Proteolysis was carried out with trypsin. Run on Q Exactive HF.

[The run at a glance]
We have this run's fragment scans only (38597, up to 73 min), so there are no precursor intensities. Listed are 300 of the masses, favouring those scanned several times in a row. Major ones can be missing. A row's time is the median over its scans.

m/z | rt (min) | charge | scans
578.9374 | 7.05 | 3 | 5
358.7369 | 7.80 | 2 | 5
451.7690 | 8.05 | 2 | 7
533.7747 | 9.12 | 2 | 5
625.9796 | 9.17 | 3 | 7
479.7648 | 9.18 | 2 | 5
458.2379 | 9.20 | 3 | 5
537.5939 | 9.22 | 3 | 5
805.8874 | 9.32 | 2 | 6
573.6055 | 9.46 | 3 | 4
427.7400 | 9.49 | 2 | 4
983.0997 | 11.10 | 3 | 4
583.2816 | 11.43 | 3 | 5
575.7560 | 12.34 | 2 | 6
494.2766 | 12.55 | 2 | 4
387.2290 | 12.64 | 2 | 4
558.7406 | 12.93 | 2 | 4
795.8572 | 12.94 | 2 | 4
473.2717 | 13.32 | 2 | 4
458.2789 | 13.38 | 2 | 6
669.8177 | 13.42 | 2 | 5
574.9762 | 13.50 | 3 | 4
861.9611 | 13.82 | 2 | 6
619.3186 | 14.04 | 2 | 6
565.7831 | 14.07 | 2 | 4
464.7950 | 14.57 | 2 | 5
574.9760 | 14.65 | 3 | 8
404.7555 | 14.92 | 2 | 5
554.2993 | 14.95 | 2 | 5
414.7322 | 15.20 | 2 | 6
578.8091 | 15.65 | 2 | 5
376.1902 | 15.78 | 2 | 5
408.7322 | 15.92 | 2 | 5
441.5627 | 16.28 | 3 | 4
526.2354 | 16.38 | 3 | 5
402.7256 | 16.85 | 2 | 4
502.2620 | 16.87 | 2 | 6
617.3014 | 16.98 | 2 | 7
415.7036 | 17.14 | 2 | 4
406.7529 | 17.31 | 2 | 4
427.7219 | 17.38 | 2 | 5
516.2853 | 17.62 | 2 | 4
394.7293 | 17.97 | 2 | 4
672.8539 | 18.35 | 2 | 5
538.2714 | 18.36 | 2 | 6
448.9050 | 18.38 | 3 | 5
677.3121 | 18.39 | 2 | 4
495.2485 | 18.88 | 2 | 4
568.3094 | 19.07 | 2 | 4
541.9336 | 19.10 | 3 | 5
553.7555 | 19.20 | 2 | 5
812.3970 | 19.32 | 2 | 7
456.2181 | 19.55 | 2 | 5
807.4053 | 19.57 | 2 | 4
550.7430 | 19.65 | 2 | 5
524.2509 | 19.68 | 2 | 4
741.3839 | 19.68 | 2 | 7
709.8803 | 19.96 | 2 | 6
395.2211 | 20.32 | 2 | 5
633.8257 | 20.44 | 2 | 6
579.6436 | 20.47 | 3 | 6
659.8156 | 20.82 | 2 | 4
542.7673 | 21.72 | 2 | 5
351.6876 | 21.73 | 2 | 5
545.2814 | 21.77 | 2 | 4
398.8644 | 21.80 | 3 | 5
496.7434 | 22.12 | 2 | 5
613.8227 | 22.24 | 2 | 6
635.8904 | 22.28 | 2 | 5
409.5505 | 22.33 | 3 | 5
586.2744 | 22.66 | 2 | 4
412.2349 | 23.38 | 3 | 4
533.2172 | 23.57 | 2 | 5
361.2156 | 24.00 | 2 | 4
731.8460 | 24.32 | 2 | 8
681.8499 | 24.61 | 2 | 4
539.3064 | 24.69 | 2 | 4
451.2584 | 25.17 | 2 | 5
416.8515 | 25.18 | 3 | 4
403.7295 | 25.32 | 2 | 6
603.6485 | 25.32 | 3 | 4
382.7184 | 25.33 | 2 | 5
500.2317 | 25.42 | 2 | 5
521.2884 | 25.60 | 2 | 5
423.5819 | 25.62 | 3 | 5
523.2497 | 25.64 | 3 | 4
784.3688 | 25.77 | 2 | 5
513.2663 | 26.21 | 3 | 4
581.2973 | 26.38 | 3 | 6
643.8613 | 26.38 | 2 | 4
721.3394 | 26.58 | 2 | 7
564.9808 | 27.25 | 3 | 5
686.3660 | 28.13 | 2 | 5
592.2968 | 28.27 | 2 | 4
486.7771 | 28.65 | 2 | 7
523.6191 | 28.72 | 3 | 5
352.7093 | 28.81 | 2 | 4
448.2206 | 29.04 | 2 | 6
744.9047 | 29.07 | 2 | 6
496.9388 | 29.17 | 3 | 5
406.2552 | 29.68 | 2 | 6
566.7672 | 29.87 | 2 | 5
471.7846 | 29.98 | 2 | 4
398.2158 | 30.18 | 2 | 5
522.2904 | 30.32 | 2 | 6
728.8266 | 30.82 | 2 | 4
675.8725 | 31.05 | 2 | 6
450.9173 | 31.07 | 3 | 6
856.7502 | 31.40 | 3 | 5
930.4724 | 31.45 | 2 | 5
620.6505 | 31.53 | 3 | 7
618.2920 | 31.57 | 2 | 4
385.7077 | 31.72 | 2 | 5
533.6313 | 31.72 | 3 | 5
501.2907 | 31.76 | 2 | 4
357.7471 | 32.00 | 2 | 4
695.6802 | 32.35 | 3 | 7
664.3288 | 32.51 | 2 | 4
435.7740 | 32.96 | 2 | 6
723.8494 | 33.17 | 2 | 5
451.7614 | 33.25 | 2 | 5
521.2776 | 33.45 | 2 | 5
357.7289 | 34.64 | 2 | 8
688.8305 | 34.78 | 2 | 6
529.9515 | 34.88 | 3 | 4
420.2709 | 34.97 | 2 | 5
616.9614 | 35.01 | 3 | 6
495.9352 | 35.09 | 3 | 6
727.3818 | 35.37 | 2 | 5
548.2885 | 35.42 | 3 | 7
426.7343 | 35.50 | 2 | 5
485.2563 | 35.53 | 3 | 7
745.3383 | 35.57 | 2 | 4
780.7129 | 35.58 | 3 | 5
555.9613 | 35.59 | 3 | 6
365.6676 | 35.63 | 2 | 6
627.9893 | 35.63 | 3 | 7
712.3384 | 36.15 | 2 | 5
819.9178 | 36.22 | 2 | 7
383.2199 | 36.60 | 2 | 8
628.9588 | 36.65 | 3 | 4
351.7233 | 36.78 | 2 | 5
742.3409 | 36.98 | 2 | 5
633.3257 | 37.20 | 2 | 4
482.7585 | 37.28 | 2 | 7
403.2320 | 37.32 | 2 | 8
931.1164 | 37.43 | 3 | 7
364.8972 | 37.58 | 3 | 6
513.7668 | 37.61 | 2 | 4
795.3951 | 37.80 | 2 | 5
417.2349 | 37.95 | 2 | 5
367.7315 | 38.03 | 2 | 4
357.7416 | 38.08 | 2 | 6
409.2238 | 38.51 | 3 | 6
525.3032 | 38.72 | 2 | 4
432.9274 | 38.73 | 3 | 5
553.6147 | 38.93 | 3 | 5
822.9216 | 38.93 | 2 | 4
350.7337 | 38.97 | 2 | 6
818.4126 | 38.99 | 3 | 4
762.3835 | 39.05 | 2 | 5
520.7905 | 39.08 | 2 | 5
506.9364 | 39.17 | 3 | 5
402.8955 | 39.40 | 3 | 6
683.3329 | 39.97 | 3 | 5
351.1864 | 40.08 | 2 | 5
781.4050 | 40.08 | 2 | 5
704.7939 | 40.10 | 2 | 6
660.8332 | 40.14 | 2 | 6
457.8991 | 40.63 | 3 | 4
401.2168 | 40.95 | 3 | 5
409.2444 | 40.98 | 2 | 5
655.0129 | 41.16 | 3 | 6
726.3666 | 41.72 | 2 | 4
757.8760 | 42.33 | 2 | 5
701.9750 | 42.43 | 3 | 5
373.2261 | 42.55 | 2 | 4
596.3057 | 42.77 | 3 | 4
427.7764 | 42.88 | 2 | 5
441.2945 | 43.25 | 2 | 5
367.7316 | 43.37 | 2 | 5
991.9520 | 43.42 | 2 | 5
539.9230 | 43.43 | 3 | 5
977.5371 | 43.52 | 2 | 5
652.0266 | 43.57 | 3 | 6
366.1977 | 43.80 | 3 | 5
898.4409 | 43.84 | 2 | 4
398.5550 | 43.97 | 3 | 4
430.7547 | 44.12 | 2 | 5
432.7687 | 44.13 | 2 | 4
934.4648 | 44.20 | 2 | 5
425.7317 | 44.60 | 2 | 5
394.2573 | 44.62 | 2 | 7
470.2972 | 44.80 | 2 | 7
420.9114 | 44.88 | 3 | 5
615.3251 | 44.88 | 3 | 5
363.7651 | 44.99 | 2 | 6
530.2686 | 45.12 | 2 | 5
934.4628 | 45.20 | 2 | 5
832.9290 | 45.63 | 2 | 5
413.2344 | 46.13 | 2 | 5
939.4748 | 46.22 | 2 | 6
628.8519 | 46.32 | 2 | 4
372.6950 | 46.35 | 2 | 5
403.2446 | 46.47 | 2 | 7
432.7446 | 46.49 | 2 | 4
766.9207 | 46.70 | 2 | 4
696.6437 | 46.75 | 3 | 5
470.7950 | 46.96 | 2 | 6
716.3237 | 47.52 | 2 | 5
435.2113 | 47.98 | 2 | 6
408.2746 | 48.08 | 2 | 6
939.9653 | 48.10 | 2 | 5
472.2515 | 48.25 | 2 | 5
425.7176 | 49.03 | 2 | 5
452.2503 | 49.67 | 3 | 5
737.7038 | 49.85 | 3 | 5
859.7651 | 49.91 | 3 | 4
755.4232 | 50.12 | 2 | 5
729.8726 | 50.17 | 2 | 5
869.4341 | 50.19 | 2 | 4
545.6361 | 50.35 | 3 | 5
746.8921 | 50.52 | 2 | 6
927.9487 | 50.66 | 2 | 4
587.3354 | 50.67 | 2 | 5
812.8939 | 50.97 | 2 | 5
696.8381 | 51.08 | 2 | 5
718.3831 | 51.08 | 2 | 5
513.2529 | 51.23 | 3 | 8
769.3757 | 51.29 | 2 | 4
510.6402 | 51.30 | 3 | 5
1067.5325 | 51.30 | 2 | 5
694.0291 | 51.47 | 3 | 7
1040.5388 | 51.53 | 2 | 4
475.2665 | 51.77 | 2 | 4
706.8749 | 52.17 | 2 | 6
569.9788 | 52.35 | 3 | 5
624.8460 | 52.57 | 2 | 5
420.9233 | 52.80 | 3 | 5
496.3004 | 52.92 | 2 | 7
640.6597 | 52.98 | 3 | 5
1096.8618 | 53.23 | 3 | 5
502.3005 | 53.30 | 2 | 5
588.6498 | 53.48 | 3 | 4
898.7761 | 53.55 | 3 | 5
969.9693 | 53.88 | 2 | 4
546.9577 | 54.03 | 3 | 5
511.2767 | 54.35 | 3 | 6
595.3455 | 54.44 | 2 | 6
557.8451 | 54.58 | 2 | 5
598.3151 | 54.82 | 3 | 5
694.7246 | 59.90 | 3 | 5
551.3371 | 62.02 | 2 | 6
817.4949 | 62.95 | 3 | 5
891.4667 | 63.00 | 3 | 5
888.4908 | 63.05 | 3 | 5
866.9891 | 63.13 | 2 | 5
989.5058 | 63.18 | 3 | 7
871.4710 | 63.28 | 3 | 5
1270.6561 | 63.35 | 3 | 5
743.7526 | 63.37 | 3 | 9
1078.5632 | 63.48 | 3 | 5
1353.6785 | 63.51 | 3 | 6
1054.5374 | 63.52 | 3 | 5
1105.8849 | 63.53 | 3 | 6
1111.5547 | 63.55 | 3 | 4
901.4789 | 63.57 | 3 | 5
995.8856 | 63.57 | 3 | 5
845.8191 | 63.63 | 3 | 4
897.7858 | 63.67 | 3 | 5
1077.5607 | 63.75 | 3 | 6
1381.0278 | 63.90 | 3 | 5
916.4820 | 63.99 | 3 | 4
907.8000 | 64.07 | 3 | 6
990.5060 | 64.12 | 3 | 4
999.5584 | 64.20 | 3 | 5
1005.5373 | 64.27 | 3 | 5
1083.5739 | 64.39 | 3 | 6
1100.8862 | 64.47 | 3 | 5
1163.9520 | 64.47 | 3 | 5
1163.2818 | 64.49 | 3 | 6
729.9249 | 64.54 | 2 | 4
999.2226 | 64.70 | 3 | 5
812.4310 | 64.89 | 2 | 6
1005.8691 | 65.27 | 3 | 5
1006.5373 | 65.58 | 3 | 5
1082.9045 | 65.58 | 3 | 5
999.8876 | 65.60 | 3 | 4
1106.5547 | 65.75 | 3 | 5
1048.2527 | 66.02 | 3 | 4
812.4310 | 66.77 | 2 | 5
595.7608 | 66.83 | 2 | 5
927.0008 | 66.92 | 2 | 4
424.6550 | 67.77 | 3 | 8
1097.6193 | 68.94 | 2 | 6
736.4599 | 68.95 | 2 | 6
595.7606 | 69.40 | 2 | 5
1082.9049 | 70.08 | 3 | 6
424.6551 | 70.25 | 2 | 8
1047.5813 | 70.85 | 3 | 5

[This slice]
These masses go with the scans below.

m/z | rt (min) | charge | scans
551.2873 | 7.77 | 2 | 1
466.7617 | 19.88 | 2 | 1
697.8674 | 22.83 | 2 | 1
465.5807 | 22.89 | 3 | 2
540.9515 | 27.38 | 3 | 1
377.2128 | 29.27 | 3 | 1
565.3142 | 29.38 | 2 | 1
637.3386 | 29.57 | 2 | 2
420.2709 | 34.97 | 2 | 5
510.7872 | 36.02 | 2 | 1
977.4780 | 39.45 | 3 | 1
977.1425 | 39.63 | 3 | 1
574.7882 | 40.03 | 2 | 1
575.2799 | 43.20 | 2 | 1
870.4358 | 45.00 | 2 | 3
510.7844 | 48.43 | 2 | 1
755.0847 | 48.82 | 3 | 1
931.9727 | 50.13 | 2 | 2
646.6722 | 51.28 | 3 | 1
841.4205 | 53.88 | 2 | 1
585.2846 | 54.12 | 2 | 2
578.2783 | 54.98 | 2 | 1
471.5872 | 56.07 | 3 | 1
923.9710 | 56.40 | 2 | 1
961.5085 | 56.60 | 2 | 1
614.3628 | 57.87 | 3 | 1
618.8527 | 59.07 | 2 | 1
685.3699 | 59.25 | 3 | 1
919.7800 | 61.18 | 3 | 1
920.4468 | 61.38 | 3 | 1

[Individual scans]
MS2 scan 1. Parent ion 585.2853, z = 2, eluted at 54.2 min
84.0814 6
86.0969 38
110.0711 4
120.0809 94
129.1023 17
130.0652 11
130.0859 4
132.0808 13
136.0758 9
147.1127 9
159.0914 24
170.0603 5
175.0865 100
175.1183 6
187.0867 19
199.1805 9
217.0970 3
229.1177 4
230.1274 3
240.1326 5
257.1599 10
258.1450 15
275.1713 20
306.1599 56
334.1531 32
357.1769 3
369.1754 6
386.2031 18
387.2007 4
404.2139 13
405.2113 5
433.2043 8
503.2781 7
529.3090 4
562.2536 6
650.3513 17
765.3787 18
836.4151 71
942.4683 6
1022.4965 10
Sequence: not identified

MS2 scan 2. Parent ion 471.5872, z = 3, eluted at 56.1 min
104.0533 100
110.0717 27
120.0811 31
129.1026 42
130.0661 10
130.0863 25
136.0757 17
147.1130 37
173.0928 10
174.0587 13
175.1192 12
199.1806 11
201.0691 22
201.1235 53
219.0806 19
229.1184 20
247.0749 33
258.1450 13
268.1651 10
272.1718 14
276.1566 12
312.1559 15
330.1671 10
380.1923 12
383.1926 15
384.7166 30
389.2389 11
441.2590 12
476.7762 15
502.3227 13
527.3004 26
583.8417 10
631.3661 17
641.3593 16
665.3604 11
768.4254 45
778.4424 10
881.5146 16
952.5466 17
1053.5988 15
Sequence: MDLTAIHEILEK
Probability correct: 0.99
Competing matches: nothing close
Fragment matches:
m/z 147.1130: y(1)
m/z 276.1566: y(2)
m/z 389.2389: y(3)
m/z 502.3227: y(4)
m/z 631.3661: y(5)
m/z 768.4254: y(6)
m/z 384.7166: y(6)^2
m/z 881.5146: y(7)
m/z 441.2590: y(7)^2
m/z 952.5466: y(8)
m/z 476.7762: y(8)^2
m/z 1053.5988: y(9)
m/z 527.3004: y(9)^2
m/z 583.8417: y(10)^2
m/z 641.3593: y(11)^2
m/z 247.0749: b(2)
m/z 129.1026: y(1)-H2O
m/z 130.0863: y(1)-NH3
m/z 258.1450: y(2)-H2O
m/z 130.0661: y(2)-NH3^2
m/z 219.0806: a(2)
m/z 173.0928: internal-TA
m/z 201.1235: internal-DL-CO
m/z 229.1184: internal-DL
m/z 312.1559: internal-DLT-H2O
m/z 330.1671: internal-DLT
m/z 380.1923: internal-IHE
m/z 104.0533: imm. M
m/z 110.0717: imm. H

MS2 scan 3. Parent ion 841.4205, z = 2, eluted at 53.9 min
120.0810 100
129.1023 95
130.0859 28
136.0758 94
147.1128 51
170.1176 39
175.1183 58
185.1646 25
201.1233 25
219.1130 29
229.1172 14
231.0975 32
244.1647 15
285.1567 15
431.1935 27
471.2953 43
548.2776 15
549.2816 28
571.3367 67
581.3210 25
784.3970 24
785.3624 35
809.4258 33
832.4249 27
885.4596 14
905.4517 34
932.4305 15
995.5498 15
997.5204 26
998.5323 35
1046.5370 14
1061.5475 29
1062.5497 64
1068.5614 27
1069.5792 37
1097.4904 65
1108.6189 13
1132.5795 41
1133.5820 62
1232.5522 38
Sequence: FATEVAGVQDLGM(ox)LGR selected as M+2
Probability correct: 0.75
Competing matches: nothing close
Fragment matches:
m/z 175.1183: y(1)
m/z 549.2816: y(5)
m/z 905.4517: y(8)
m/z 1061.5475: y(10)
m/z 1132.5795: y(11)
m/z 219.1130: b(2)
m/z 548.2776: b(5)
m/z 431.1935: b(4)-H2O
m/z 285.1567: internal-GVQ
m/z 120.0810: imm. F
m/z 1062.5497: y(10)+i
m/z 1133.5820: y(11)+i

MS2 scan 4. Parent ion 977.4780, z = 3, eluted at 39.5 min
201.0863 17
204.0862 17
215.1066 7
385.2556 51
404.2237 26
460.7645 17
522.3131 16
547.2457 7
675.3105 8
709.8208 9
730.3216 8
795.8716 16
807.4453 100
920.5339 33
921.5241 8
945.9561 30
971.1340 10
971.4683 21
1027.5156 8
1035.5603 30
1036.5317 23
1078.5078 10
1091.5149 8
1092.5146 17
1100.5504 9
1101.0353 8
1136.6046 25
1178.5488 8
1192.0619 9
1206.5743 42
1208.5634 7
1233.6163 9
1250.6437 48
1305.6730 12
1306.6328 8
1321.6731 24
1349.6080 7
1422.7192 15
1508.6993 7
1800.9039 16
Sequence: EAAEQ(deam)SLKGYEAASATANTDLPSTHPIR selected as M+1
Probability correct: 0.90
Competing matches: nothing close
Fragment matches:
m/z 385.2556: y(3)
m/z 522.3131: y(4)
m/z 807.4453: y(7)
m/z 404.2237: y(7)^2
m/z 920.5339: y(8)
m/z 460.7645: y(8)^2
m/z 1035.5603: y(9)
m/z 1136.6046: y(10)
m/z 1250.6437: y(11)
m/z 1321.6731: y(12)
m/z 1422.7192: y(13)
m/z 1100.5504: y(21)^2
m/z 201.0863: b(2)
m/z 730.3216: b(7)
m/z 1078.5078: b(10)
m/z 1349.6080: b(13)
m/z 675.3105: b(13)^2
m/z 1233.6163: y(11)-NH3
m/z 1027.5156: y(20)-H2O^2
m/z 709.8208: b(14)-H2O^2
m/z 795.8716: b(16)-H2O^2
m/z 971.1340: prec-H2O^3
m/z 971.4683: prec-NH3^3

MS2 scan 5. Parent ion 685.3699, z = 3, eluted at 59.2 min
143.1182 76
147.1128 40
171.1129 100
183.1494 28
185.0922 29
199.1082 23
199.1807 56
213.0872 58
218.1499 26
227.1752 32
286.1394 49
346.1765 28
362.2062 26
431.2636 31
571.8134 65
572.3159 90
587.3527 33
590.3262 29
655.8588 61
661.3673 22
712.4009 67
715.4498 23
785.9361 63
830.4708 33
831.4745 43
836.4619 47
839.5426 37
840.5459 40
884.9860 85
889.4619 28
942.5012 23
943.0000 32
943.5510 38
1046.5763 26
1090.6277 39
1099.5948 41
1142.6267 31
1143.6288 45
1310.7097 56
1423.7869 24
Sequence: VADPTFLGYFIDKGVAAAAK
Probability correct: 0.99
Competing matches: nothing close
Fragment matches:
m/z 147.1128: y(1)
m/z 218.1499: y(2)
m/z 431.2636: y(5)
m/z 587.3527: y(7)
m/z 715.4498: y(8)
m/z 830.4708: y(9)
m/z 943.5510: y(10)
m/z 1090.6277: y(11)
m/z 1310.7097: y(13)
m/z 655.8588: y(13)^2
m/z 1423.7869: y(14)
m/z 712.4009: y(14)^2
m/z 785.9361: y(15)^2
m/z 836.4619: y(16)^2
m/z 884.9860: y(17)^2
m/z 590.3262: y(17)^3
m/z 942.5012: y(18)^2
m/z 171.1129: b(2)
m/z 286.1394: b(3)
m/z 143.1182: a(2)
m/z 185.0922: internal-DP-CO
m/z 199.1082: internal-PT
m/z 213.0872: internal-DP
m/z 346.1765: internal-PTF
m/z 362.2062: internal-TFL
m/z 943.0000: y(18)^2+i

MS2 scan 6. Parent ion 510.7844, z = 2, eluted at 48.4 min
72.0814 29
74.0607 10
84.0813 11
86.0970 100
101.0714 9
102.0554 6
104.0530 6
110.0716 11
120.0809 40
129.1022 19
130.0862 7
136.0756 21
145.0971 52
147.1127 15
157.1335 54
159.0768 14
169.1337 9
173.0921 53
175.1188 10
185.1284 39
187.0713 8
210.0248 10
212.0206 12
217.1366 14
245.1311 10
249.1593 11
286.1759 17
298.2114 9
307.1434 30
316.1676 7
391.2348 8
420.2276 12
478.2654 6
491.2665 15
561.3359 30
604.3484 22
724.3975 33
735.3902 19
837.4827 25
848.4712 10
Sequence: TALMLALC(cam)K
Probability correct: 0.99
Competing matches: nothing close
Fragment matches:
m/z 147.1127: y(1)
m/z 307.1434: y(2)
m/z 420.2276: y(3)
m/z 491.2665: y(4)
m/z 604.3484: y(5)
m/z 735.3902: y(6)
m/z 848.4712: y(7)
m/z 173.0921: b(2)
m/z 286.1759: b(3)
m/z 129.1022: y(1)-H2O
m/z 130.0862: y(1)-NH3
m/z 74.0607: a(1)
m/z 145.0971: a(2)
m/z 157.1335: internal-AL-CO
m/z 185.1284: internal-AL
m/z 217.1366: internal-LM-CO
m/z 245.1311: internal-LM
m/z 298.2114: internal-LAL
m/z 316.1676: internal-ALM
m/z 84.0813: imm. K-NH3
m/z 86.0970: imm. L/I
m/z 104.0530: imm. M

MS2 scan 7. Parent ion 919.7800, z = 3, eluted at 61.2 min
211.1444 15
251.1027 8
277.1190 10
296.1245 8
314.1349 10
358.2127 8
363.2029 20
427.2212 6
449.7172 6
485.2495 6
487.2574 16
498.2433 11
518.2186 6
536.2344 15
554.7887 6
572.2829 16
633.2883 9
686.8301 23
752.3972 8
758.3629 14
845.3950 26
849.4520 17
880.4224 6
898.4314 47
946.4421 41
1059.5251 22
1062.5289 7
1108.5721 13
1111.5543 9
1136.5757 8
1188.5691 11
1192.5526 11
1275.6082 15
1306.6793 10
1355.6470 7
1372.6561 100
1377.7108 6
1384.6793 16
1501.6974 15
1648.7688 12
Sequence: DYKEPPPAPLFEPGELMSWSFYR selected as M+1
Probability correct: 0.99
Competing matches: nothing close
Fragment matches:
m/z 485.2495: y(3)
m/z 572.2829: y(4)
m/z 758.3629: y(5)
m/z 845.3950: y(6)
m/z 1275.6082: y(10)
m/z 1372.6561: y(11)
m/z 686.8301: y(11)^2
m/z 1501.6974: y(12)
m/z 1648.7688: y(13)
m/z 1062.5289: y(18)^2
m/z 536.2344: b(4)
m/z 633.2883: b(5)
m/z 898.4314: b(8)
m/z 449.7172: b(8)^2
m/z 498.2433: b(9)^2
m/z 1108.5721: b(10)
m/z 554.7887: b(10)^2
m/z 1384.6793: b(12)
m/z 518.2186: b(4)-H2O
m/z 880.4224: b(8)-H2O
m/z 251.1027: a(2)
m/z 211.1444: internal-PL
m/z 277.1190: internal-FE
m/z 358.2127: internal-PLF
m/z 363.2029: internal-PPPA
m/z 487.2574: internal-PLFE

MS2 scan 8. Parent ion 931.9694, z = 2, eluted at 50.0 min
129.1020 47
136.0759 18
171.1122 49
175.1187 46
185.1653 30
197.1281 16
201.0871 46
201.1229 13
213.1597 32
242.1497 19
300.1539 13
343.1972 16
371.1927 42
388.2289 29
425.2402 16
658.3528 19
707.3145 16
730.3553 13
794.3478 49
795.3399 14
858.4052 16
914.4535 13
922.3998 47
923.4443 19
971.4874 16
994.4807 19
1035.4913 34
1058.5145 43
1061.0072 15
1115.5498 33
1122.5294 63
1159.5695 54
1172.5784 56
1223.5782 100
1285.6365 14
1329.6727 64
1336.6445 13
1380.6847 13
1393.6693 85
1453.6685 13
Sequence: GLAEVGLTSLQSGM(ox)DNVR
Probability correct: 0.99
Competing matches: nothing close
Fragment matches:
m/z 175.1187: y(1)
m/z 388.2289: y(3)
m/z 707.3145: y(6)
m/z 794.3478: y(7)
m/z 922.3998: y(8)
m/z 1035.4913: y(9)
m/z 1122.5294: y(10)
m/z 1223.5782: y(11)
m/z 1336.6445: y(12)
m/z 1393.6693: y(13)
m/z 171.1122: b(2)
m/z 242.1497: b(3)
m/z 371.1927: b(4)
m/z 858.4052: y(8)-CH4SO
m/z 971.4874: y(9)-CH4SO
m/z 1058.5145: y(10)-CH4SO
m/z 1159.5695: y(11)-CH4SO
m/z 1329.6727: y(13)-CH4SO
m/z 343.1972: a(4)
m/z 923.4443: prec-NH3^2
m/z 201.0871: internal-AE
m/z 201.1229: internal-SL
m/z 300.1539: internal-AEV

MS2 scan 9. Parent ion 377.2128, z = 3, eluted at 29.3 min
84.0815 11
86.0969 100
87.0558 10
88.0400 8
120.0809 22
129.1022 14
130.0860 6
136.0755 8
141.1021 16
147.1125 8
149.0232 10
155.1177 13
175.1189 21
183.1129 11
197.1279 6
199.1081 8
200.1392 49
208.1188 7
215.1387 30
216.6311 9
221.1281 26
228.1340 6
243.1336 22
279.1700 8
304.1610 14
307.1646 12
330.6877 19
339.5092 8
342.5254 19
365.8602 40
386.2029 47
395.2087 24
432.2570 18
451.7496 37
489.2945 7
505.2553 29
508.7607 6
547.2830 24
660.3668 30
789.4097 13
Sequence: NILEIDKER
Probability correct: 0.99
Competing matches: nothing close
Fragment matches:
m/z 175.1189: y(1)
m/z 304.1610: y(2)
m/z 432.2570: y(3)
m/z 216.6311: y(3)^2
m/z 547.2830: y(4)
m/z 660.3668: y(5)
m/z 330.6877: y(5)^2
m/z 789.4097: y(6)
m/z 395.2087: y(6)^2
m/z 451.7496: y(7)^2
m/z 228.1340: b(2)
m/z 208.1188: y(3)-NH3^2
m/z 386.2029: y(6)-H2O^2
m/z 87.0558: a(1)
m/z 200.1392: a(2)
m/z 215.1387: internal-LE-CO
m/z 243.1336: internal-LE
m/z 84.0815: imm. K-NH3
m/z 86.0969: imm. L/I
m/z 88.0400: imm. D

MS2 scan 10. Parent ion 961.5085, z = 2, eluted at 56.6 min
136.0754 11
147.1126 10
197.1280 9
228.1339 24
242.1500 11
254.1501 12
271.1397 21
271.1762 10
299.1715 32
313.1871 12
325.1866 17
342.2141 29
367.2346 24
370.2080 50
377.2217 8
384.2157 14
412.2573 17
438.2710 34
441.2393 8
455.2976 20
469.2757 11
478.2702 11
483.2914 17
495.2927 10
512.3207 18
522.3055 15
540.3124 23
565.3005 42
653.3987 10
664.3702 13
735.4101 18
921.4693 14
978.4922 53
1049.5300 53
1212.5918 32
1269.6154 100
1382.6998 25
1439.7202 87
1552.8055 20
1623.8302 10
Sequence: AGVAALGLGYAGGEAVSTMVK
Probability correct: 0.99
Competing matches: nothing close
Fragment matches:
m/z 147.1126: y(1)
m/z 377.2217: y(3)
m/z 478.2702: y(4)
m/z 565.3005: y(5)
m/z 664.3702: y(6)
m/z 735.4101: y(7)
m/z 921.4693: y(9)
m/z 978.4922: y(10)
m/z 1049.5300: y(11)
m/z 1212.5918: y(12)
m/z 1269.6154: y(13)
m/z 1382.6998: y(14)
m/z 1439.7202: y(15)
m/z 1552.8055: y(16)
m/z 1623.8302: y(17)
m/z 228.1339: b(3)
m/z 299.1715: b(4)
m/z 370.2080: b(5)
m/z 483.2914: b(6)
m/z 540.3124: b(7)
m/z 653.3987: b(8)
m/z 522.3055: b(7)-H2O
m/z 271.1762: a(4)
m/z 342.2141: a(5)
m/z 455.2976: a(6)
m/z 512.3207: a(7)
m/z 242.1500: internal-VAA
m/z 313.1871: internal-AALG
m/z 136.0754: imm. Y

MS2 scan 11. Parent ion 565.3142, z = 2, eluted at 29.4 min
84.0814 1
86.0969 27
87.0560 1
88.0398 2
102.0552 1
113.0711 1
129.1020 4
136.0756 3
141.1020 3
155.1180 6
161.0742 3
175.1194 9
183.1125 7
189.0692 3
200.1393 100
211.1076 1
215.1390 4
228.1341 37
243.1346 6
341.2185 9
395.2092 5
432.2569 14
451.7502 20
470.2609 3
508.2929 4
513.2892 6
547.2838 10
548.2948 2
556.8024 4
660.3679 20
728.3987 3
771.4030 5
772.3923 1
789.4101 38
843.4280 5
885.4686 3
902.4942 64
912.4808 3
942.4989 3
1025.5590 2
The same neutral mass as scan 9, in a different charge state and at about the same time. Recurring here: that scan's b(2), y(1), y(3), y(4), y(5), y(6), y(6)^2 and y(7)^2.
Sequence: NILEIDKER
Probability correct: 0.99
Competing matches: nothing close
Fragment matches:
m/z 175.1194: y(1)
m/z 432.2569: y(3)
m/z 547.2838: y(4)
m/z 660.3679: y(5)
m/z 789.4101: y(6)
m/z 395.2092: y(6)^2
m/z 902.4942: y(7)
m/z 451.7502: y(7)^2
m/z 508.2929: y(8)^2
m/z 228.1341: b(2)
m/z 341.2185: b(3)
m/z 470.2609: b(4)
m/z 771.4030: y(6)-H2O
m/z 885.4686: y(7)-NH3
m/z 211.1076: b(2)-NH3
m/z 87.0560: a(1)
m/z 200.1393: a(2)
m/z 556.8024: prec-NH3^2
m/z 215.1390: internal-LE-CO
m/z 243.1346: internal-LE
m/z 84.0814: imm. K-NH3
m/z 86.0969: imm. L/I
m/z 88.0398: imm. D
m/z 102.0552: imm. E

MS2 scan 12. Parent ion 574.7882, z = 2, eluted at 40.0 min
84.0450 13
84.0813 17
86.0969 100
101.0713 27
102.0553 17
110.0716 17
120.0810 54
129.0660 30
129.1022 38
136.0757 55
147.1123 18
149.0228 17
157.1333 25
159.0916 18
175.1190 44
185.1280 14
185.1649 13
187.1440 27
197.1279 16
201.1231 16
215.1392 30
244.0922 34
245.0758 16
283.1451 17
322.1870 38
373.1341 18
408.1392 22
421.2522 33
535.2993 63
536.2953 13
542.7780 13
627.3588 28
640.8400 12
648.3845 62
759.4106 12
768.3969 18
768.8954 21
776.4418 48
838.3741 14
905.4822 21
Sequence: AGDEQLNVFR
Probability correct: 0.99
Competing matches: nothing close
Fragment matches:
m/z 175.1190: y(1)
m/z 322.1870: y(2)
m/z 421.2522: y(3)
m/z 535.2993: y(4)
m/z 648.3845: y(5)
m/z 776.4418: y(6)
m/z 905.4822: y(7)
m/z 129.0660: b(2)
m/z 244.0922: b(3)
m/z 373.1341: b(4)
m/z 759.4106: y(6)-NH3
m/z 101.0713: a(2)
m/z 245.0758: internal-DE
m/z 84.0450: imm. E-H2O
m/z 86.0969: imm. L/I
m/z 102.0553: imm. E
m/z 120.0810: imm. F

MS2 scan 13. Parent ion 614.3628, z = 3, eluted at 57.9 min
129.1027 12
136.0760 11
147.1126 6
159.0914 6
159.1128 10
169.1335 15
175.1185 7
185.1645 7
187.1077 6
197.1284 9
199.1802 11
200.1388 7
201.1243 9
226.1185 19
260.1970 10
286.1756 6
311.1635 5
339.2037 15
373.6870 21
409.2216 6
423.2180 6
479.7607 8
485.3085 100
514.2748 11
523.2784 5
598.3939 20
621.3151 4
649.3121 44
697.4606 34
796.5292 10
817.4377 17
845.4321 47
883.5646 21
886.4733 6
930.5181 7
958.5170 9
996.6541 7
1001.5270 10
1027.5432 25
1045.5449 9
Sequence: YRPTMPVISVVIPQLK
Probability correct: 0.99
Competing matches: nothing close
Fragment matches:
m/z 147.1126: y(1)
m/z 260.1970: y(2)
m/z 485.3085: y(4)
m/z 598.3939: y(5)
m/z 697.4606: y(6)
m/z 796.5292: y(7)
m/z 883.5646: y(8)
m/z 996.6541: y(9)
m/z 649.3121: b(5)
m/z 373.6870: b(6)^2
m/z 845.4321: b(7)
m/z 423.2180: b(7)^2
m/z 958.5170: b(8)
m/z 479.7607: b(8)^2
m/z 1045.5449: b(9)
m/z 523.2784: b(9)^2
m/z 129.1027: y(1)-H2O
m/z 1027.5432: b(9)-H2O
m/z 514.2748: b(9)-H2O^2
m/z 621.3151: a(5)
m/z 817.4377: a(7)
m/z 930.5181: a(8)
m/z 159.1128: internal-SV-CO
m/z 169.1335: internal-PV-CO
m/z 187.1077: internal-SV
m/z 197.1284: internal-PV
m/z 201.1243: internal-IS
m/z 226.1185: internal-PQ
m/z 286.1756: internal-SVV
m/z 339.2037: internal-IPQ
m/z 136.0760: imm. Y

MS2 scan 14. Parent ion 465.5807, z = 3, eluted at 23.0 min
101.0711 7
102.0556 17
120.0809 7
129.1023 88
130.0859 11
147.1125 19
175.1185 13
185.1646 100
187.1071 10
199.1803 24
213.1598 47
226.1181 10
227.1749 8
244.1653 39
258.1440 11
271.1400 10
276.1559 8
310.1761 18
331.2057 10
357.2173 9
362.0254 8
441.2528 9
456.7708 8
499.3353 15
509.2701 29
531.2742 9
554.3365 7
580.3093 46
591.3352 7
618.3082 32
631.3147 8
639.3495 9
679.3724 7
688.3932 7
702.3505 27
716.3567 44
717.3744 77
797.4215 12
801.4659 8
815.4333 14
Sequence: KGGLSTGDVAAQYK
Probability correct: 0.90
Competing matches: nothing close
Fragment matches:
m/z 147.1125: y(1)
m/z 310.1761: y(2)
m/z 509.2701: y(4)
m/z 580.3093: y(5)
m/z 679.3724: y(6)
m/z 716.3567: b(8)
m/z 815.4333: b(9)
m/z 129.1023: y(1)-H2O
m/z 130.0859: y(1)-NH3
m/z 226.1181: b(3)-NH3
m/z 797.4215: b(9)-H2O
m/z 258.1440: internal-GLS
m/z 271.1400: internal-AAQ
m/z 101.0711: imm. Q

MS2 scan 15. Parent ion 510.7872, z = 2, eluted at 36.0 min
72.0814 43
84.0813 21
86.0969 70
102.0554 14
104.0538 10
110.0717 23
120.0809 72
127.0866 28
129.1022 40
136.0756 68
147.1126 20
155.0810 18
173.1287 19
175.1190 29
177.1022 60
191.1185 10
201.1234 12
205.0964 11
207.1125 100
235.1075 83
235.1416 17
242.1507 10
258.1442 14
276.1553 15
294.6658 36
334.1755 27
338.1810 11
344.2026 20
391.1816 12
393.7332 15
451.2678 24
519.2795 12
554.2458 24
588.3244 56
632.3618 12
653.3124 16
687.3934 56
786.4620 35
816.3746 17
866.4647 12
Sequence: SFVVHLYR
Probability correct: 0.98
Competing matches: nothing close
Fragment matches:
m/z 175.1190: y(1)
m/z 338.1810: y(2)
m/z 451.2678: y(3)
m/z 588.3244: y(4)
m/z 294.6658: y(4)^2
m/z 687.3934: y(5)
m/z 344.2026: y(5)^2
m/z 786.4620: y(6)
m/z 393.7332: y(6)^2
m/z 235.1075: b(2)
m/z 334.1755: b(3)
m/z 207.1125: a(2)
m/z 72.0814: imm. V
m/z 86.0969: imm. L/I
m/z 110.0717: imm. H
m/z 120.0809: imm. F
m/z 136.0756: imm. Y

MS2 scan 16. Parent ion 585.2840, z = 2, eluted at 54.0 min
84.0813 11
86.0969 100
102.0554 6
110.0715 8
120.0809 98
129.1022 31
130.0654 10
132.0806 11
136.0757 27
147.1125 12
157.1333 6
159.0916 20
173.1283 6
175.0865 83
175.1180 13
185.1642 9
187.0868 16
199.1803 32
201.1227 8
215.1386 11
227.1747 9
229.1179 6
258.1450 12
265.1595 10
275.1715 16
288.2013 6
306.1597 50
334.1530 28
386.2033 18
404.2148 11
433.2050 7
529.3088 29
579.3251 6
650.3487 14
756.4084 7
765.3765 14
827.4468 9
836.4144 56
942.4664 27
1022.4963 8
Sequence: no reliable match

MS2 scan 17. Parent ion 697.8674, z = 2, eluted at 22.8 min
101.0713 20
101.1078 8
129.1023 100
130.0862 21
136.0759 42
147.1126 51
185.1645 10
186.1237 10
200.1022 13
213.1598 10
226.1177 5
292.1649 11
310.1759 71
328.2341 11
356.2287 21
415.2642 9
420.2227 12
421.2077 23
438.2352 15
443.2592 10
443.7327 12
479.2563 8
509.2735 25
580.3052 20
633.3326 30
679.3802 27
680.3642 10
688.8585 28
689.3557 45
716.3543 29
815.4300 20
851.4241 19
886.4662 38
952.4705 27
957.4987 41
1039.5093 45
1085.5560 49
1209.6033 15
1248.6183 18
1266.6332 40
Same neutral mass as scan 14, at another charge and at about the same time. Shared peaks include that scan's b(8), b(9), y(1), y(2), y(4), y(5) and y(6).
Sequence: KGGLSTGDVAAQYK
Probability correct: 0.99
Competing matches: nothing close
Fragment matches:
m/z 147.1126: y(1)
m/z 310.1759: y(2)
m/z 438.2352: y(3)
m/z 509.2735: y(4)
m/z 580.3052: y(5)
m/z 679.3802: y(6)
m/z 851.4241: y(8)
m/z 952.4705: y(9)
m/z 1039.5093: y(10)
m/z 1209.6033: y(12)
m/z 1266.6332: y(13)
m/z 186.1237: b(2)
m/z 356.2287: b(4)
m/z 443.2592: b(5)
m/z 716.3543: b(8)
m/z 815.4300: b(9)
m/z 886.4662: b(10)
m/z 443.7327: b(10)^2
m/z 957.4987: b(11)
m/z 479.2563: b(11)^2
m/z 1085.5560: b(12)
m/z 1248.6183: b(13)
m/z 129.1023: y(1)-H2O
m/z 130.0862: y(1)-NH3
m/z 420.2227: y(3)-H2O
m/z 421.2077: y(3)-NH3
m/z 226.1177: b(3)-NH3
m/z 292.1649: b(7)-H2O^2
m/z 101.1078: a(1)
m/z 328.2341: a(4)
m/z 415.2642: a(5)
m/z 688.8585: prec-H2O^2
m/z 689.3557: prec-NH3^2
m/z 200.1022: internal-AQ
m/z 101.0713: imm. Q
m/z 136.0759: imm. Y

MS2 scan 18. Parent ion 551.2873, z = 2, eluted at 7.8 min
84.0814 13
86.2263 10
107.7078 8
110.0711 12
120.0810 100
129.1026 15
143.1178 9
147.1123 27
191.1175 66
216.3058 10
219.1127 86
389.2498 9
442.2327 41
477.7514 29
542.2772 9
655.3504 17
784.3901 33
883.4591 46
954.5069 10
Sequence: FAVEEHNKK
Probability correct: 0.99
Competing matches: nothing close
Fragment matches:
m/z 147.1123: y(1)
m/z 389.2498: y(3)
m/z 655.3504: y(5)
m/z 784.3901: y(6)
m/z 883.4591: y(7)
m/z 442.2327: y(7)^2
m/z 477.7514: y(8)^2
m/z 219.1127: b(2)
m/z 129.1026: y(1)-H2O
m/z 191.1175: a(2)
m/z 542.2772: prec-H2O^2
m/z 84.0814: imm. K-NH3
m/z 110.0711: imm. H
m/z 120.0810: imm. F

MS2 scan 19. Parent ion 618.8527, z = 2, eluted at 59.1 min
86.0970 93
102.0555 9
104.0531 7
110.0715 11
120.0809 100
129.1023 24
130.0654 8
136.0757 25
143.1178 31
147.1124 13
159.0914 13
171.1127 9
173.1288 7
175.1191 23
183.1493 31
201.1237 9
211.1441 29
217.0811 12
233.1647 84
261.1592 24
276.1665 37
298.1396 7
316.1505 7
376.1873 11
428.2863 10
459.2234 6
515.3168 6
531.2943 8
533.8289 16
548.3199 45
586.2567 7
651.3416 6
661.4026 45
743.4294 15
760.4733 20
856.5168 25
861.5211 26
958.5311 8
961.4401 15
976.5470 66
Sequence: FLDTVLPYIR
Probability correct: 0.99
Competing matches: nothing close
Fragment matches:
m/z 175.1191: y(1)
m/z 548.3199: y(4)
m/z 661.4026: y(5)
m/z 760.4733: y(6)
m/z 861.5211: y(7)
m/z 976.5470: y(8)
m/z 261.1592: b(2)
m/z 376.1873: b(3)
m/z 531.2943: y(4)-NH3
m/z 958.5311: y(8)-H2O
m/z 459.2234: b(4)-H2O
m/z 233.1647: a(2)
m/z 173.1288: internal-TV-CO
m/z 183.1493: internal-LP-CO
m/z 201.1237: internal-TV
m/z 211.1441: internal-LP
m/z 217.0811: internal-DT
m/z 298.1396: internal-DTV-H2O
m/z 316.1505: internal-DTV
m/z 86.0970: imm. L/I
m/z 120.0809: imm. F
m/z 136.0757: imm. Y

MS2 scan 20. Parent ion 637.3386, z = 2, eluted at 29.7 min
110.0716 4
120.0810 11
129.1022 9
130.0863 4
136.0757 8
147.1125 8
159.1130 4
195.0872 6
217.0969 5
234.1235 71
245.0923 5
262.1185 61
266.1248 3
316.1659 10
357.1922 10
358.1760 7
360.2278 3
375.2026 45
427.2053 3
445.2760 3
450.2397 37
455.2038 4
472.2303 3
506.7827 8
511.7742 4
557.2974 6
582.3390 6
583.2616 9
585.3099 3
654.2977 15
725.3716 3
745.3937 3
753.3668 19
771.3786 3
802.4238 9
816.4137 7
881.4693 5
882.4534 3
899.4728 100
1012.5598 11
Sequence: NFLPGYHQAVK
Probability correct: 0.99
Competing matches: nothing close
Fragment matches:
m/z 147.1125: y(1)
m/z 445.2760: y(4)
m/z 582.3390: y(5)
m/z 745.3937: y(6)
m/z 802.4238: y(7)
m/z 899.4728: y(8)
m/z 450.2397: y(8)^2
m/z 1012.5598: y(9)
m/z 506.7827: y(9)^2
m/z 262.1185: b(2)
m/z 375.2026: b(3)
m/z 129.1022: y(1)-H2O
m/z 130.0863: y(1)-NH3
m/z 882.4534: y(8)-NH3
m/z 245.0923: b(2)-NH3
m/z 357.1922: b(3)-H2O
m/z 358.1760: b(3)-NH3
m/z 234.1235: a(2)
m/z 266.1248: internal-HQ
m/z 455.2038: internal-PGYH
m/z 583.2616: internal-PGYHQ
m/z 654.2977: internal-PGYHQA
m/z 110.0716: imm. H
m/z 120.0810: imm. F
m/z 136.0757: imm. Y

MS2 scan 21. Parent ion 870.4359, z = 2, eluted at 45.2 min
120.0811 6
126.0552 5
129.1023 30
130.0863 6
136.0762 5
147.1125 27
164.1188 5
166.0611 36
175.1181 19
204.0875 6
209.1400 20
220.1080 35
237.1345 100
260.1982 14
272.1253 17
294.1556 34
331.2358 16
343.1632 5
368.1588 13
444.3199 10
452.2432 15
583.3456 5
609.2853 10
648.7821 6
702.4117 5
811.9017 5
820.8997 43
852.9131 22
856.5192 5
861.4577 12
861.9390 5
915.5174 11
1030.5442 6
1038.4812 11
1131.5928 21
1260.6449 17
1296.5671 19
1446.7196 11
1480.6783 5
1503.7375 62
Sequence: VHGWETDNVEEIALK
Probability correct: 0.99
Competing matches: nothing close
Fragment matches:
m/z 147.1125: y(1)
m/z 260.1982: y(2)
m/z 331.2358: y(3)
m/z 444.3199: y(4)
m/z 702.4117: y(6)
m/z 915.5174: y(8)
m/z 1030.5442: y(9)
m/z 1131.5928: y(10)
m/z 1260.6449: y(11)
m/z 1446.7196: y(12)
m/z 1503.7375: y(13)
m/z 820.8997: y(14)^2
m/z 237.1345: b(2)
m/z 294.1556: b(3)
m/z 609.2853: b(5)
m/z 1038.4812: b(9)
m/z 1296.5671: b(11)
m/z 648.7821: b(11)^2
m/z 1480.6783: b(13)
m/z 129.1023: y(1)-H2O
m/z 130.0863: y(1)-NH3
m/z 811.9017: y(14)-H2O^2
m/z 209.1400: a(2)
m/z 861.9390: prec-NH3^2
m/z 343.1632: internal-NVE

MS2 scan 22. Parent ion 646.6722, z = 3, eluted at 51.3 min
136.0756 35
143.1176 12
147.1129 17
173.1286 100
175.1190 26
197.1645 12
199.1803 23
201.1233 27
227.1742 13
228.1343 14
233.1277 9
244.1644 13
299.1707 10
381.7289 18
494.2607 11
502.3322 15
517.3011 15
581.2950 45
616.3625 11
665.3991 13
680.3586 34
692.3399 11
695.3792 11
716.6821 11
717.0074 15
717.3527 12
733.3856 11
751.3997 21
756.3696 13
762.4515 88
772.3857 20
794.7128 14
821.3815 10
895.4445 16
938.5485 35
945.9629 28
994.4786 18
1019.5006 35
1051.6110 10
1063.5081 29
Relative to scan 10, this peptide measures about 15.99 Da heavier. Recurring here: that scan's b(3), b(4) and y(1). Shifted by that mass: scan 10's y(4) to 494.2607, y(5) to 581.2950, y(6) to 680.3586, y(7) to 751.3997, y(10) to 994.4786.
Sequence: AGVAALGLGYAGGEAVSTM(ox)VK
Probability correct: 0.90
Competing matches: nothing close
Fragment matches:
m/z 147.1129: y(1)
m/z 494.2607: y(4)
m/z 581.2950: y(5)
m/z 680.3586: y(6)
m/z 751.3997: y(7)
m/z 994.4786: y(10)
m/z 228.1343: b(3)
m/z 299.1707: b(4)
m/z 616.3625: y(6)-CH4SO
m/z 733.3856: y(7)-H2O
m/z 136.0756: imm. Y

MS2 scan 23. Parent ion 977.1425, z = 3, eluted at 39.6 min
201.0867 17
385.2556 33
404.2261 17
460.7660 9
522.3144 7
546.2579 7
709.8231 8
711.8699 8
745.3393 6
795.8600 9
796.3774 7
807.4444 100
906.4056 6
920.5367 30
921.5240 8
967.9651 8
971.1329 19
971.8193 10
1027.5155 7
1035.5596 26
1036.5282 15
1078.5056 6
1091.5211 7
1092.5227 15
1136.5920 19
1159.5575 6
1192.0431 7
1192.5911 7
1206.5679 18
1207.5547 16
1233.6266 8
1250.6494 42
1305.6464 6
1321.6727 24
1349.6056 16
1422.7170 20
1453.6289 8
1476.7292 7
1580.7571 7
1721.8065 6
Sequence: EAAEQ(deam)SLKGYEAASATANTDLPSTHPIR
Probability correct: 0.75
Competing matches: nothing close
Fragment matches:
m/z 385.2556: y(3)
m/z 522.3144: y(4)
m/z 807.4444: y(7)
m/z 404.2261: y(7)^2
m/z 920.5367: y(8)
m/z 460.7660: y(8)^2
m/z 1035.5596: y(9)
m/z 1136.5920: y(10)
m/z 1250.6494: y(11)
m/z 1321.6727: y(12)
m/z 1422.7170: y(13)
m/z 711.8699: y(13)^2
m/z 201.0867: b(2)
m/z 1078.5056: b(10)
m/z 1207.5547: b(11)
m/z 1349.6056: b(13)
m/z 1233.6266: y(11)-NH3
m/z 1476.7292: y(14)-NH3
m/z 1027.5155: y(20)-H2O^2
m/z 709.8231: b(14)-H2O^2
m/z 745.3393: b(15)-H2O^2
m/z 795.8600: b(16)-H2O^2
m/z 971.1329: prec-H2O^3

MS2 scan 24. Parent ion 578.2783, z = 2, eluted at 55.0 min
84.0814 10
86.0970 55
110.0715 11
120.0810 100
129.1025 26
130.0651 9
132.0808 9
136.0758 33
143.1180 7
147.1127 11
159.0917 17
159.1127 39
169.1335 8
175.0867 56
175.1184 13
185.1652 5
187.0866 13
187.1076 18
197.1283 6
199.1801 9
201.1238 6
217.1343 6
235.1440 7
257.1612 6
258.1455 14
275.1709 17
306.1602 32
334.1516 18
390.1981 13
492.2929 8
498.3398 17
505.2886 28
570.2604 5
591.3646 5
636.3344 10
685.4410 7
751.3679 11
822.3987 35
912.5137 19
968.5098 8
Sequence: FWADFVDQK
Probability correct: 0.99
Competing matches: nothing close
Fragment matches:
m/z 147.1127: y(1)
m/z 275.1709: y(2)
m/z 390.1981: y(3)
m/z 636.3344: y(5)
m/z 751.3679: y(6)
m/z 822.3987: y(7)
m/z 334.1516: b(2)
m/z 129.1025: y(1)-H2O
m/z 257.1612: y(2)-H2O
m/z 258.1455: y(2)-NH3
m/z 306.1602: a(2)
m/z 84.0814: imm. K-NH3
m/z 120.0810: imm. F
m/z 159.0917: imm. W

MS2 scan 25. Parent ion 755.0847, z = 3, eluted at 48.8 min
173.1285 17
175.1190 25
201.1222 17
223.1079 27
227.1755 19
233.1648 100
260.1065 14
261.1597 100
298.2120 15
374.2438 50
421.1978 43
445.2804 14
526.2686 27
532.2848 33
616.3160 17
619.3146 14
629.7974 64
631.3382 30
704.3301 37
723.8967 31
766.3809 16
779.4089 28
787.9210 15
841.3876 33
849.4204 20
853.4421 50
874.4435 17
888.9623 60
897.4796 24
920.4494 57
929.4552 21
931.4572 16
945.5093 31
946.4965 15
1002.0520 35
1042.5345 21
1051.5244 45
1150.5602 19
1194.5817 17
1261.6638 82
Sequence: FILLAMQGKPLPIHGDGSNVR
Probability correct: 0.99
Competing matches: nothing close
Fragment matches:
m/z 175.1190: y(1)
m/z 532.2848: y(5)
m/z 704.3301: y(7)
m/z 841.3876: y(8)
m/z 421.1978: y(8)^2
m/z 1051.5244: y(10)
m/z 526.2686: y(10)^2
m/z 1261.6638: y(12)
m/z 631.3382: y(12)^2
m/z 723.8967: y(14)^2
m/z 787.9210: y(15)^2
m/z 853.4421: y(16)^2
m/z 888.9623: y(17)^2
m/z 945.5093: y(18)^2
m/z 1002.0520: y(19)^2
m/z 261.1597: b(2)
m/z 374.2438: b(3)
m/z 779.4089: y(15)-NH3^2
m/z 233.1648: a(2)
m/z 227.1755: internal-IL
m/z 260.1065: internal-MQ
m/z 298.2120: internal-LLA

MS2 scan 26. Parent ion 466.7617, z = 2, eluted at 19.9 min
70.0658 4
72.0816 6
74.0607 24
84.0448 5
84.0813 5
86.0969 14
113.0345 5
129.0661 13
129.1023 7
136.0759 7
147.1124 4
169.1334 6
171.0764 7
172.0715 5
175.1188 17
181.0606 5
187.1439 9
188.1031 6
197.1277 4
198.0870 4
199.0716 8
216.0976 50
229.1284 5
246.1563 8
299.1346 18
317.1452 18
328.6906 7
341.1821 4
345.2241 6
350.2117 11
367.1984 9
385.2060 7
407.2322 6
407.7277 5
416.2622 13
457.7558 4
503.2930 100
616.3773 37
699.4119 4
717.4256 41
Sequence: TNTISAVAR
Probability correct: 0.99
Competing matches: nothing close
Fragment matches:
m/z 175.1188: y(1)
m/z 246.1563: y(2)
m/z 345.2241: y(3)
m/z 416.2622: y(4)
m/z 503.2930: y(5)
m/z 616.3773: y(6)
m/z 717.4256: y(7)
m/z 216.0976: b(2)
m/z 317.1452: b(3)
m/z 229.1284: y(2)-NH3
m/z 699.4119: y(7)-H2O
m/z 350.2117: y(7)-H2O^2
m/z 407.2322: y(8)-H2O^2
m/z 407.7277: y(8)-NH3^2
m/z 198.0870: b(2)-H2O
m/z 199.0716: b(2)-NH3
m/z 299.1346: b(3)-H2O
m/z 74.0607: a(1)
m/z 188.1031: a(2)
m/z 457.7558: prec-H2O^2
m/z 72.0816: imm. V
m/z 86.0969: imm. L/I

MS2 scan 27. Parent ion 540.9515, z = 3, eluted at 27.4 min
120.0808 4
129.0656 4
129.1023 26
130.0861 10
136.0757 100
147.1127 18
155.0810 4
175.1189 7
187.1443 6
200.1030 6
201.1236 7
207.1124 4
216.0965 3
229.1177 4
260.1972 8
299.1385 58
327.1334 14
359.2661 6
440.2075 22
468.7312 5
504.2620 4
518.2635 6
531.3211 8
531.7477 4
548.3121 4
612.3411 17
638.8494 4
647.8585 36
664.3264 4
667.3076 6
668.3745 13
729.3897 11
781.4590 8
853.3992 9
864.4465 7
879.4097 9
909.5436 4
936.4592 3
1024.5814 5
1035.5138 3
Sequence: YYAGAADKIHGDVLK
Probability correct: 0.99
Competing matches: nothing close
Fragment matches:
m/z 147.1127: y(1)
m/z 260.1972: y(2)
m/z 359.2661: y(3)
m/z 531.3211: y(5)
m/z 668.3745: y(6)
m/z 781.4590: y(7)
m/z 909.5436: y(8)
m/z 1024.5814: y(9)
m/z 548.3121: y(10)^2
m/z 612.3411: y(12)^2
m/z 647.8585: y(13)^2
m/z 729.3897: y(14)^2
m/z 327.1334: b(2)
m/z 129.1023: y(1)-H2O
m/z 130.0861: y(1)-NH3
m/z 638.8494: y(13)-H2O^2
m/z 936.4592: b(9)-NH3
m/z 468.7312: b(9)-NH3^2
m/z 299.1385: a(2)
m/z 129.0656: internal-AG
m/z 200.1030: internal-AGA
m/z 136.0757: imm. Y

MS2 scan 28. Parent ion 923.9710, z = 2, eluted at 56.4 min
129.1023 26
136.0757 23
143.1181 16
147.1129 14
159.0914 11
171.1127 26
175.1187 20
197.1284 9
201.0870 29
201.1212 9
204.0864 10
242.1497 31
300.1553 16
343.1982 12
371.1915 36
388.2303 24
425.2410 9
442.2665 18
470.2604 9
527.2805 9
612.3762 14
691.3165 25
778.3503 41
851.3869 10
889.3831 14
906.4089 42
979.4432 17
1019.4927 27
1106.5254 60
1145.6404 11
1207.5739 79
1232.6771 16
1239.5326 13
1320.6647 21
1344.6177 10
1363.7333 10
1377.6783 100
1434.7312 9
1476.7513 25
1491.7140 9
Compared with scan 8, this peptide measures about 16.00 Da lighter. The peaks in common include scan 8's b(2), b(3), b(4), y(1) and y(3). Moved by the same mass: scan 8's y(6) to 691.3165, y(7) to 778.3503, y(8) to 906.4089, y(9) to 1019.4927, y(10) to 1106.5254.
Sequence: GLAEVGLTSLQSGMDNVR
Probability correct: 0.99
Competing matches: nothing close
Fragment matches:
m/z 175.1187: y(1)
m/z 388.2303: y(3)
m/z 691.3165: y(6)
m/z 778.3503: y(7)
m/z 906.4089: y(8)
m/z 1019.4927: y(9)
m/z 1106.5254: y(10)
m/z 1207.5739: y(11)
m/z 1320.6647: y(12)
m/z 1377.6783: y(13)
m/z 1476.7513: y(14)
m/z 171.1127: b(2)
m/z 242.1497: b(3)
m/z 371.1915: b(4)
m/z 470.2604: b(5)
m/z 527.2805: b(6)
m/z 889.3831: y(8)-NH3
m/z 143.1181: a(2)
m/z 343.1982: a(4)
m/z 442.2665: a(5)
m/z 201.0870: internal-AE
m/z 201.1212: internal-SL
m/z 300.1553: internal-AEV

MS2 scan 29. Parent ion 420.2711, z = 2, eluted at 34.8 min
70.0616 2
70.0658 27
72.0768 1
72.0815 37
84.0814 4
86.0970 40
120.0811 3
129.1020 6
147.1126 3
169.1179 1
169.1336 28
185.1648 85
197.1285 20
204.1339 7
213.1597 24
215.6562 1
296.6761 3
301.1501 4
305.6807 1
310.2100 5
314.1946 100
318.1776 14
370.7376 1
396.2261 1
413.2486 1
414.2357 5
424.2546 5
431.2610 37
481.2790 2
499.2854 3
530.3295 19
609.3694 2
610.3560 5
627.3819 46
Sequence: VIPVVQGK
Probability correct: 0.90
Competing matches: nothing close
Fragment matches:
m/z 147.1126: y(1)
m/z 204.1339: y(2)
m/z 431.2610: y(4)
m/z 530.3295: y(5)
m/z 627.3819: y(6)
m/z 314.1946: y(6)^2
m/z 370.7376: y(7)^2
m/z 213.1597: b(2)
m/z 310.2100: b(3)
m/z 129.1020: y(1)-H2O
m/z 413.2486: y(4)-H2O
m/z 414.2357: y(4)-NH3
m/z 610.3560: y(6)-NH3
m/z 305.6807: y(6)-NH3^2
m/z 185.1648: a(2)
m/z 169.1336: internal-PV-CO
m/z 197.1285: internal-PV
m/z 424.2546: internal-PVVQ
m/z 481.2790: internal-PVVQG
m/z 70.0658: imm. P
m/z 72.0815: imm. V
m/z 84.0814: imm. K-NH3
m/z 86.0970: imm. L/I

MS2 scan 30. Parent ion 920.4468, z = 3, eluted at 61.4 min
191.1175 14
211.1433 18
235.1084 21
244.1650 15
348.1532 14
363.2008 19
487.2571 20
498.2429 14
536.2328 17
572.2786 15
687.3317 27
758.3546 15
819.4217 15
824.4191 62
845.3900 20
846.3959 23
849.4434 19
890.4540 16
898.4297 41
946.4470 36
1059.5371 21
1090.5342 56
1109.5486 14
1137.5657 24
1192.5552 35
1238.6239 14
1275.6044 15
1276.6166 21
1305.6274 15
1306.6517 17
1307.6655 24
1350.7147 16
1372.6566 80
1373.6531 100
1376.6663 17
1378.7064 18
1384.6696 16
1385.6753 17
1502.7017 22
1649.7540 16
Sequence: DYKEPPPAPLFEPGELMSWSFYR selected as M+3
Probability correct: 0.90
Competing matches: nothing close
Fragment matches:
m/z 572.2786: y(4)
m/z 758.3546: y(5)
m/z 845.3900: y(6)
m/z 536.2328: b(4)
m/z 898.4297: b(8)
m/z 498.2429: b(9)^2
m/z 1384.6696: b(12)
m/z 1649.7540: b(15)-H2O
m/z 363.2008: internal-PPPA
m/z 846.3959: y(6)+i
m/z 1385.6753: b(12)+i

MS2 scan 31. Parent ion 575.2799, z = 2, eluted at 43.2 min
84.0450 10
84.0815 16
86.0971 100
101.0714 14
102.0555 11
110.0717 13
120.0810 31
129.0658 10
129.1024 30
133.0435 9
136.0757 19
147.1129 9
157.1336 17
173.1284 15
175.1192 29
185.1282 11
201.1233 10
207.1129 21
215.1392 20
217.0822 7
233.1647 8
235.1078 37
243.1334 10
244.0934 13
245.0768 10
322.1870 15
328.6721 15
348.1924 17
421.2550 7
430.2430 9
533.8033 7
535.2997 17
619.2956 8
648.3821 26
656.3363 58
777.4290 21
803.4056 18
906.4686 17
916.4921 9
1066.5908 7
Relative to scan 12, this peptide measures about 0.98 Da heavier. Shared peaks include scan 12's b(2), b(3), y(1), y(2), y(3), y(4) and y(5). Moved by the same mass: scan 12's y(6) to 777.4290, y(7) to 906.4686.
Sequence: AGDEQ(deam)LNVFR
Probability correct: 0.99
Competing matches: nothing close
Fragment matches:
m/z 175.1192: y(1)
m/z 322.1870: y(2)
m/z 421.2550: y(3)
m/z 535.2997: y(4)
m/z 648.3821: y(5)
m/z 777.4290: y(6)
m/z 906.4686: y(7)
m/z 129.0658: b(2)
m/z 244.0934: b(3)
m/z 101.0714: a(2)
m/z 215.1392: internal-Q(deam)L-CO
m/z 217.0822: internal-DE-CO
m/z 243.1334: internal-Q(deam)L
m/z 245.0768: internal-DE
m/z 84.0450: imm. E-H2O
m/z 86.0971: imm. L/I
m/z 102.0555: imm. E
m/z 120.0810: imm. F

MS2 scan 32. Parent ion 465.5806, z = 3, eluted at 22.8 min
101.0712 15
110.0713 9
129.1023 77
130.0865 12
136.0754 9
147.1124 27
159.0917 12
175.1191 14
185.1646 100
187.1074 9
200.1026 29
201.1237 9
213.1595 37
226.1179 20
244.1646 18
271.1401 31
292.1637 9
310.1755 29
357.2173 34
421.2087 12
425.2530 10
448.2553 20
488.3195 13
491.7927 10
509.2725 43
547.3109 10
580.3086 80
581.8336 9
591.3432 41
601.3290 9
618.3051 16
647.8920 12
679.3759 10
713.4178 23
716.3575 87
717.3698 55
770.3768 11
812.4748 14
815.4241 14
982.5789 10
The same neutral mass as scan 17, at another charge and at about the same time. Shared peaks include that scan's b(8), b(9), y(1), y(2), y(4), y(5) and y(6).
Sequence: KGGLSTGDVAAQYK
Probability correct: 0.90
Competing matches: nothing close
Fragment matches:
m/z 147.1124: y(1)
m/z 310.1755: y(2)
m/z 509.2725: y(4)
m/z 580.3086: y(5)
m/z 679.3759: y(6)
m/z 601.3290: b(7)
m/z 716.3575: b(8)
m/z 815.4241: b(9)
m/z 129.1023: y(1)-H2O
m/z 130.0865: y(1)-NH3
m/z 421.2087: y(3)-NH3
m/z 226.1179: b(3)-NH3
m/z 425.2530: b(5)-H2O
m/z 292.1637: b(7)-H2O^2
m/z 271.1401: internal-AAQ
m/z 101.0712: imm. Q
m/z 136.0754: imm. Y

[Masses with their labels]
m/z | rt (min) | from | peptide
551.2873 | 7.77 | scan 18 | FAVEEHNKK
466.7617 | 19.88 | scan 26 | TNTISAVAR
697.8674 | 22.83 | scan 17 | KGGLSTGDVAAQYK
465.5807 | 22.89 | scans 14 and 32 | KGGLSTGDVAAQYK
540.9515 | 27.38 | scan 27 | YYAGAADKIHGDVLK
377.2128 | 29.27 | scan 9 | NILEIDKER
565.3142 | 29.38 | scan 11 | NILEIDKER
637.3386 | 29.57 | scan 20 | NFLPGYHQAVK
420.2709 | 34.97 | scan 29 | VIPVVQGK
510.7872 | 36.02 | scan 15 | SFVVHLYR
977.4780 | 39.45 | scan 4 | EAAEQ(deam)SLKGYEAASATANTDLPSTHPIR selected as M+1
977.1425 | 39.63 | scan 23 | EAAEQ(deam)SLKGYEAASATANTDLPSTHPIR (uncertain)
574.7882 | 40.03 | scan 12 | AGDEQLNVFR
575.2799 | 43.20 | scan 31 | AGDEQ(deam)LNVFR
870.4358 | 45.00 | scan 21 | VHGWETDNVEEIALK
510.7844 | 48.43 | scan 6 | TALMLALC(cam)K
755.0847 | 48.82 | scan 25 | FILLAMQGKPLPIHGDGSNVR
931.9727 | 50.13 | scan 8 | GLAEVGLTSLQSGM(ox)DNVR
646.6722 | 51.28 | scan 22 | AGVAALGLGYAGGEAVSTM(ox)VK
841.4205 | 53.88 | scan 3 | FATEVAGVQDLGM(ox)LGR selected as M+2 (uncertain)
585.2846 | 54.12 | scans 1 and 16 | unassigned
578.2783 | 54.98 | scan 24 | FWADFVDQK
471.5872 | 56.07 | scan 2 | MDLTAIHEILEK
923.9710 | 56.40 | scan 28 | GLAEVGLTSLQSGMDNVR
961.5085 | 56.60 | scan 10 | AGVAALGLGYAGGEAVSTMVK
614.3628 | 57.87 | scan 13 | YRPTMPVISVVIPQLK
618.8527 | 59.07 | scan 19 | FLDTVLPYIR
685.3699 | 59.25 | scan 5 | VADPTFLGYFIDKGVAAAAK
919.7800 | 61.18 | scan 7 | DYKEPPPAPLFEPGELMSWSFYR selected as M+1
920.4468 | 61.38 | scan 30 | DYKEPPPAPLFEPGELMSWSFYR selected as M+3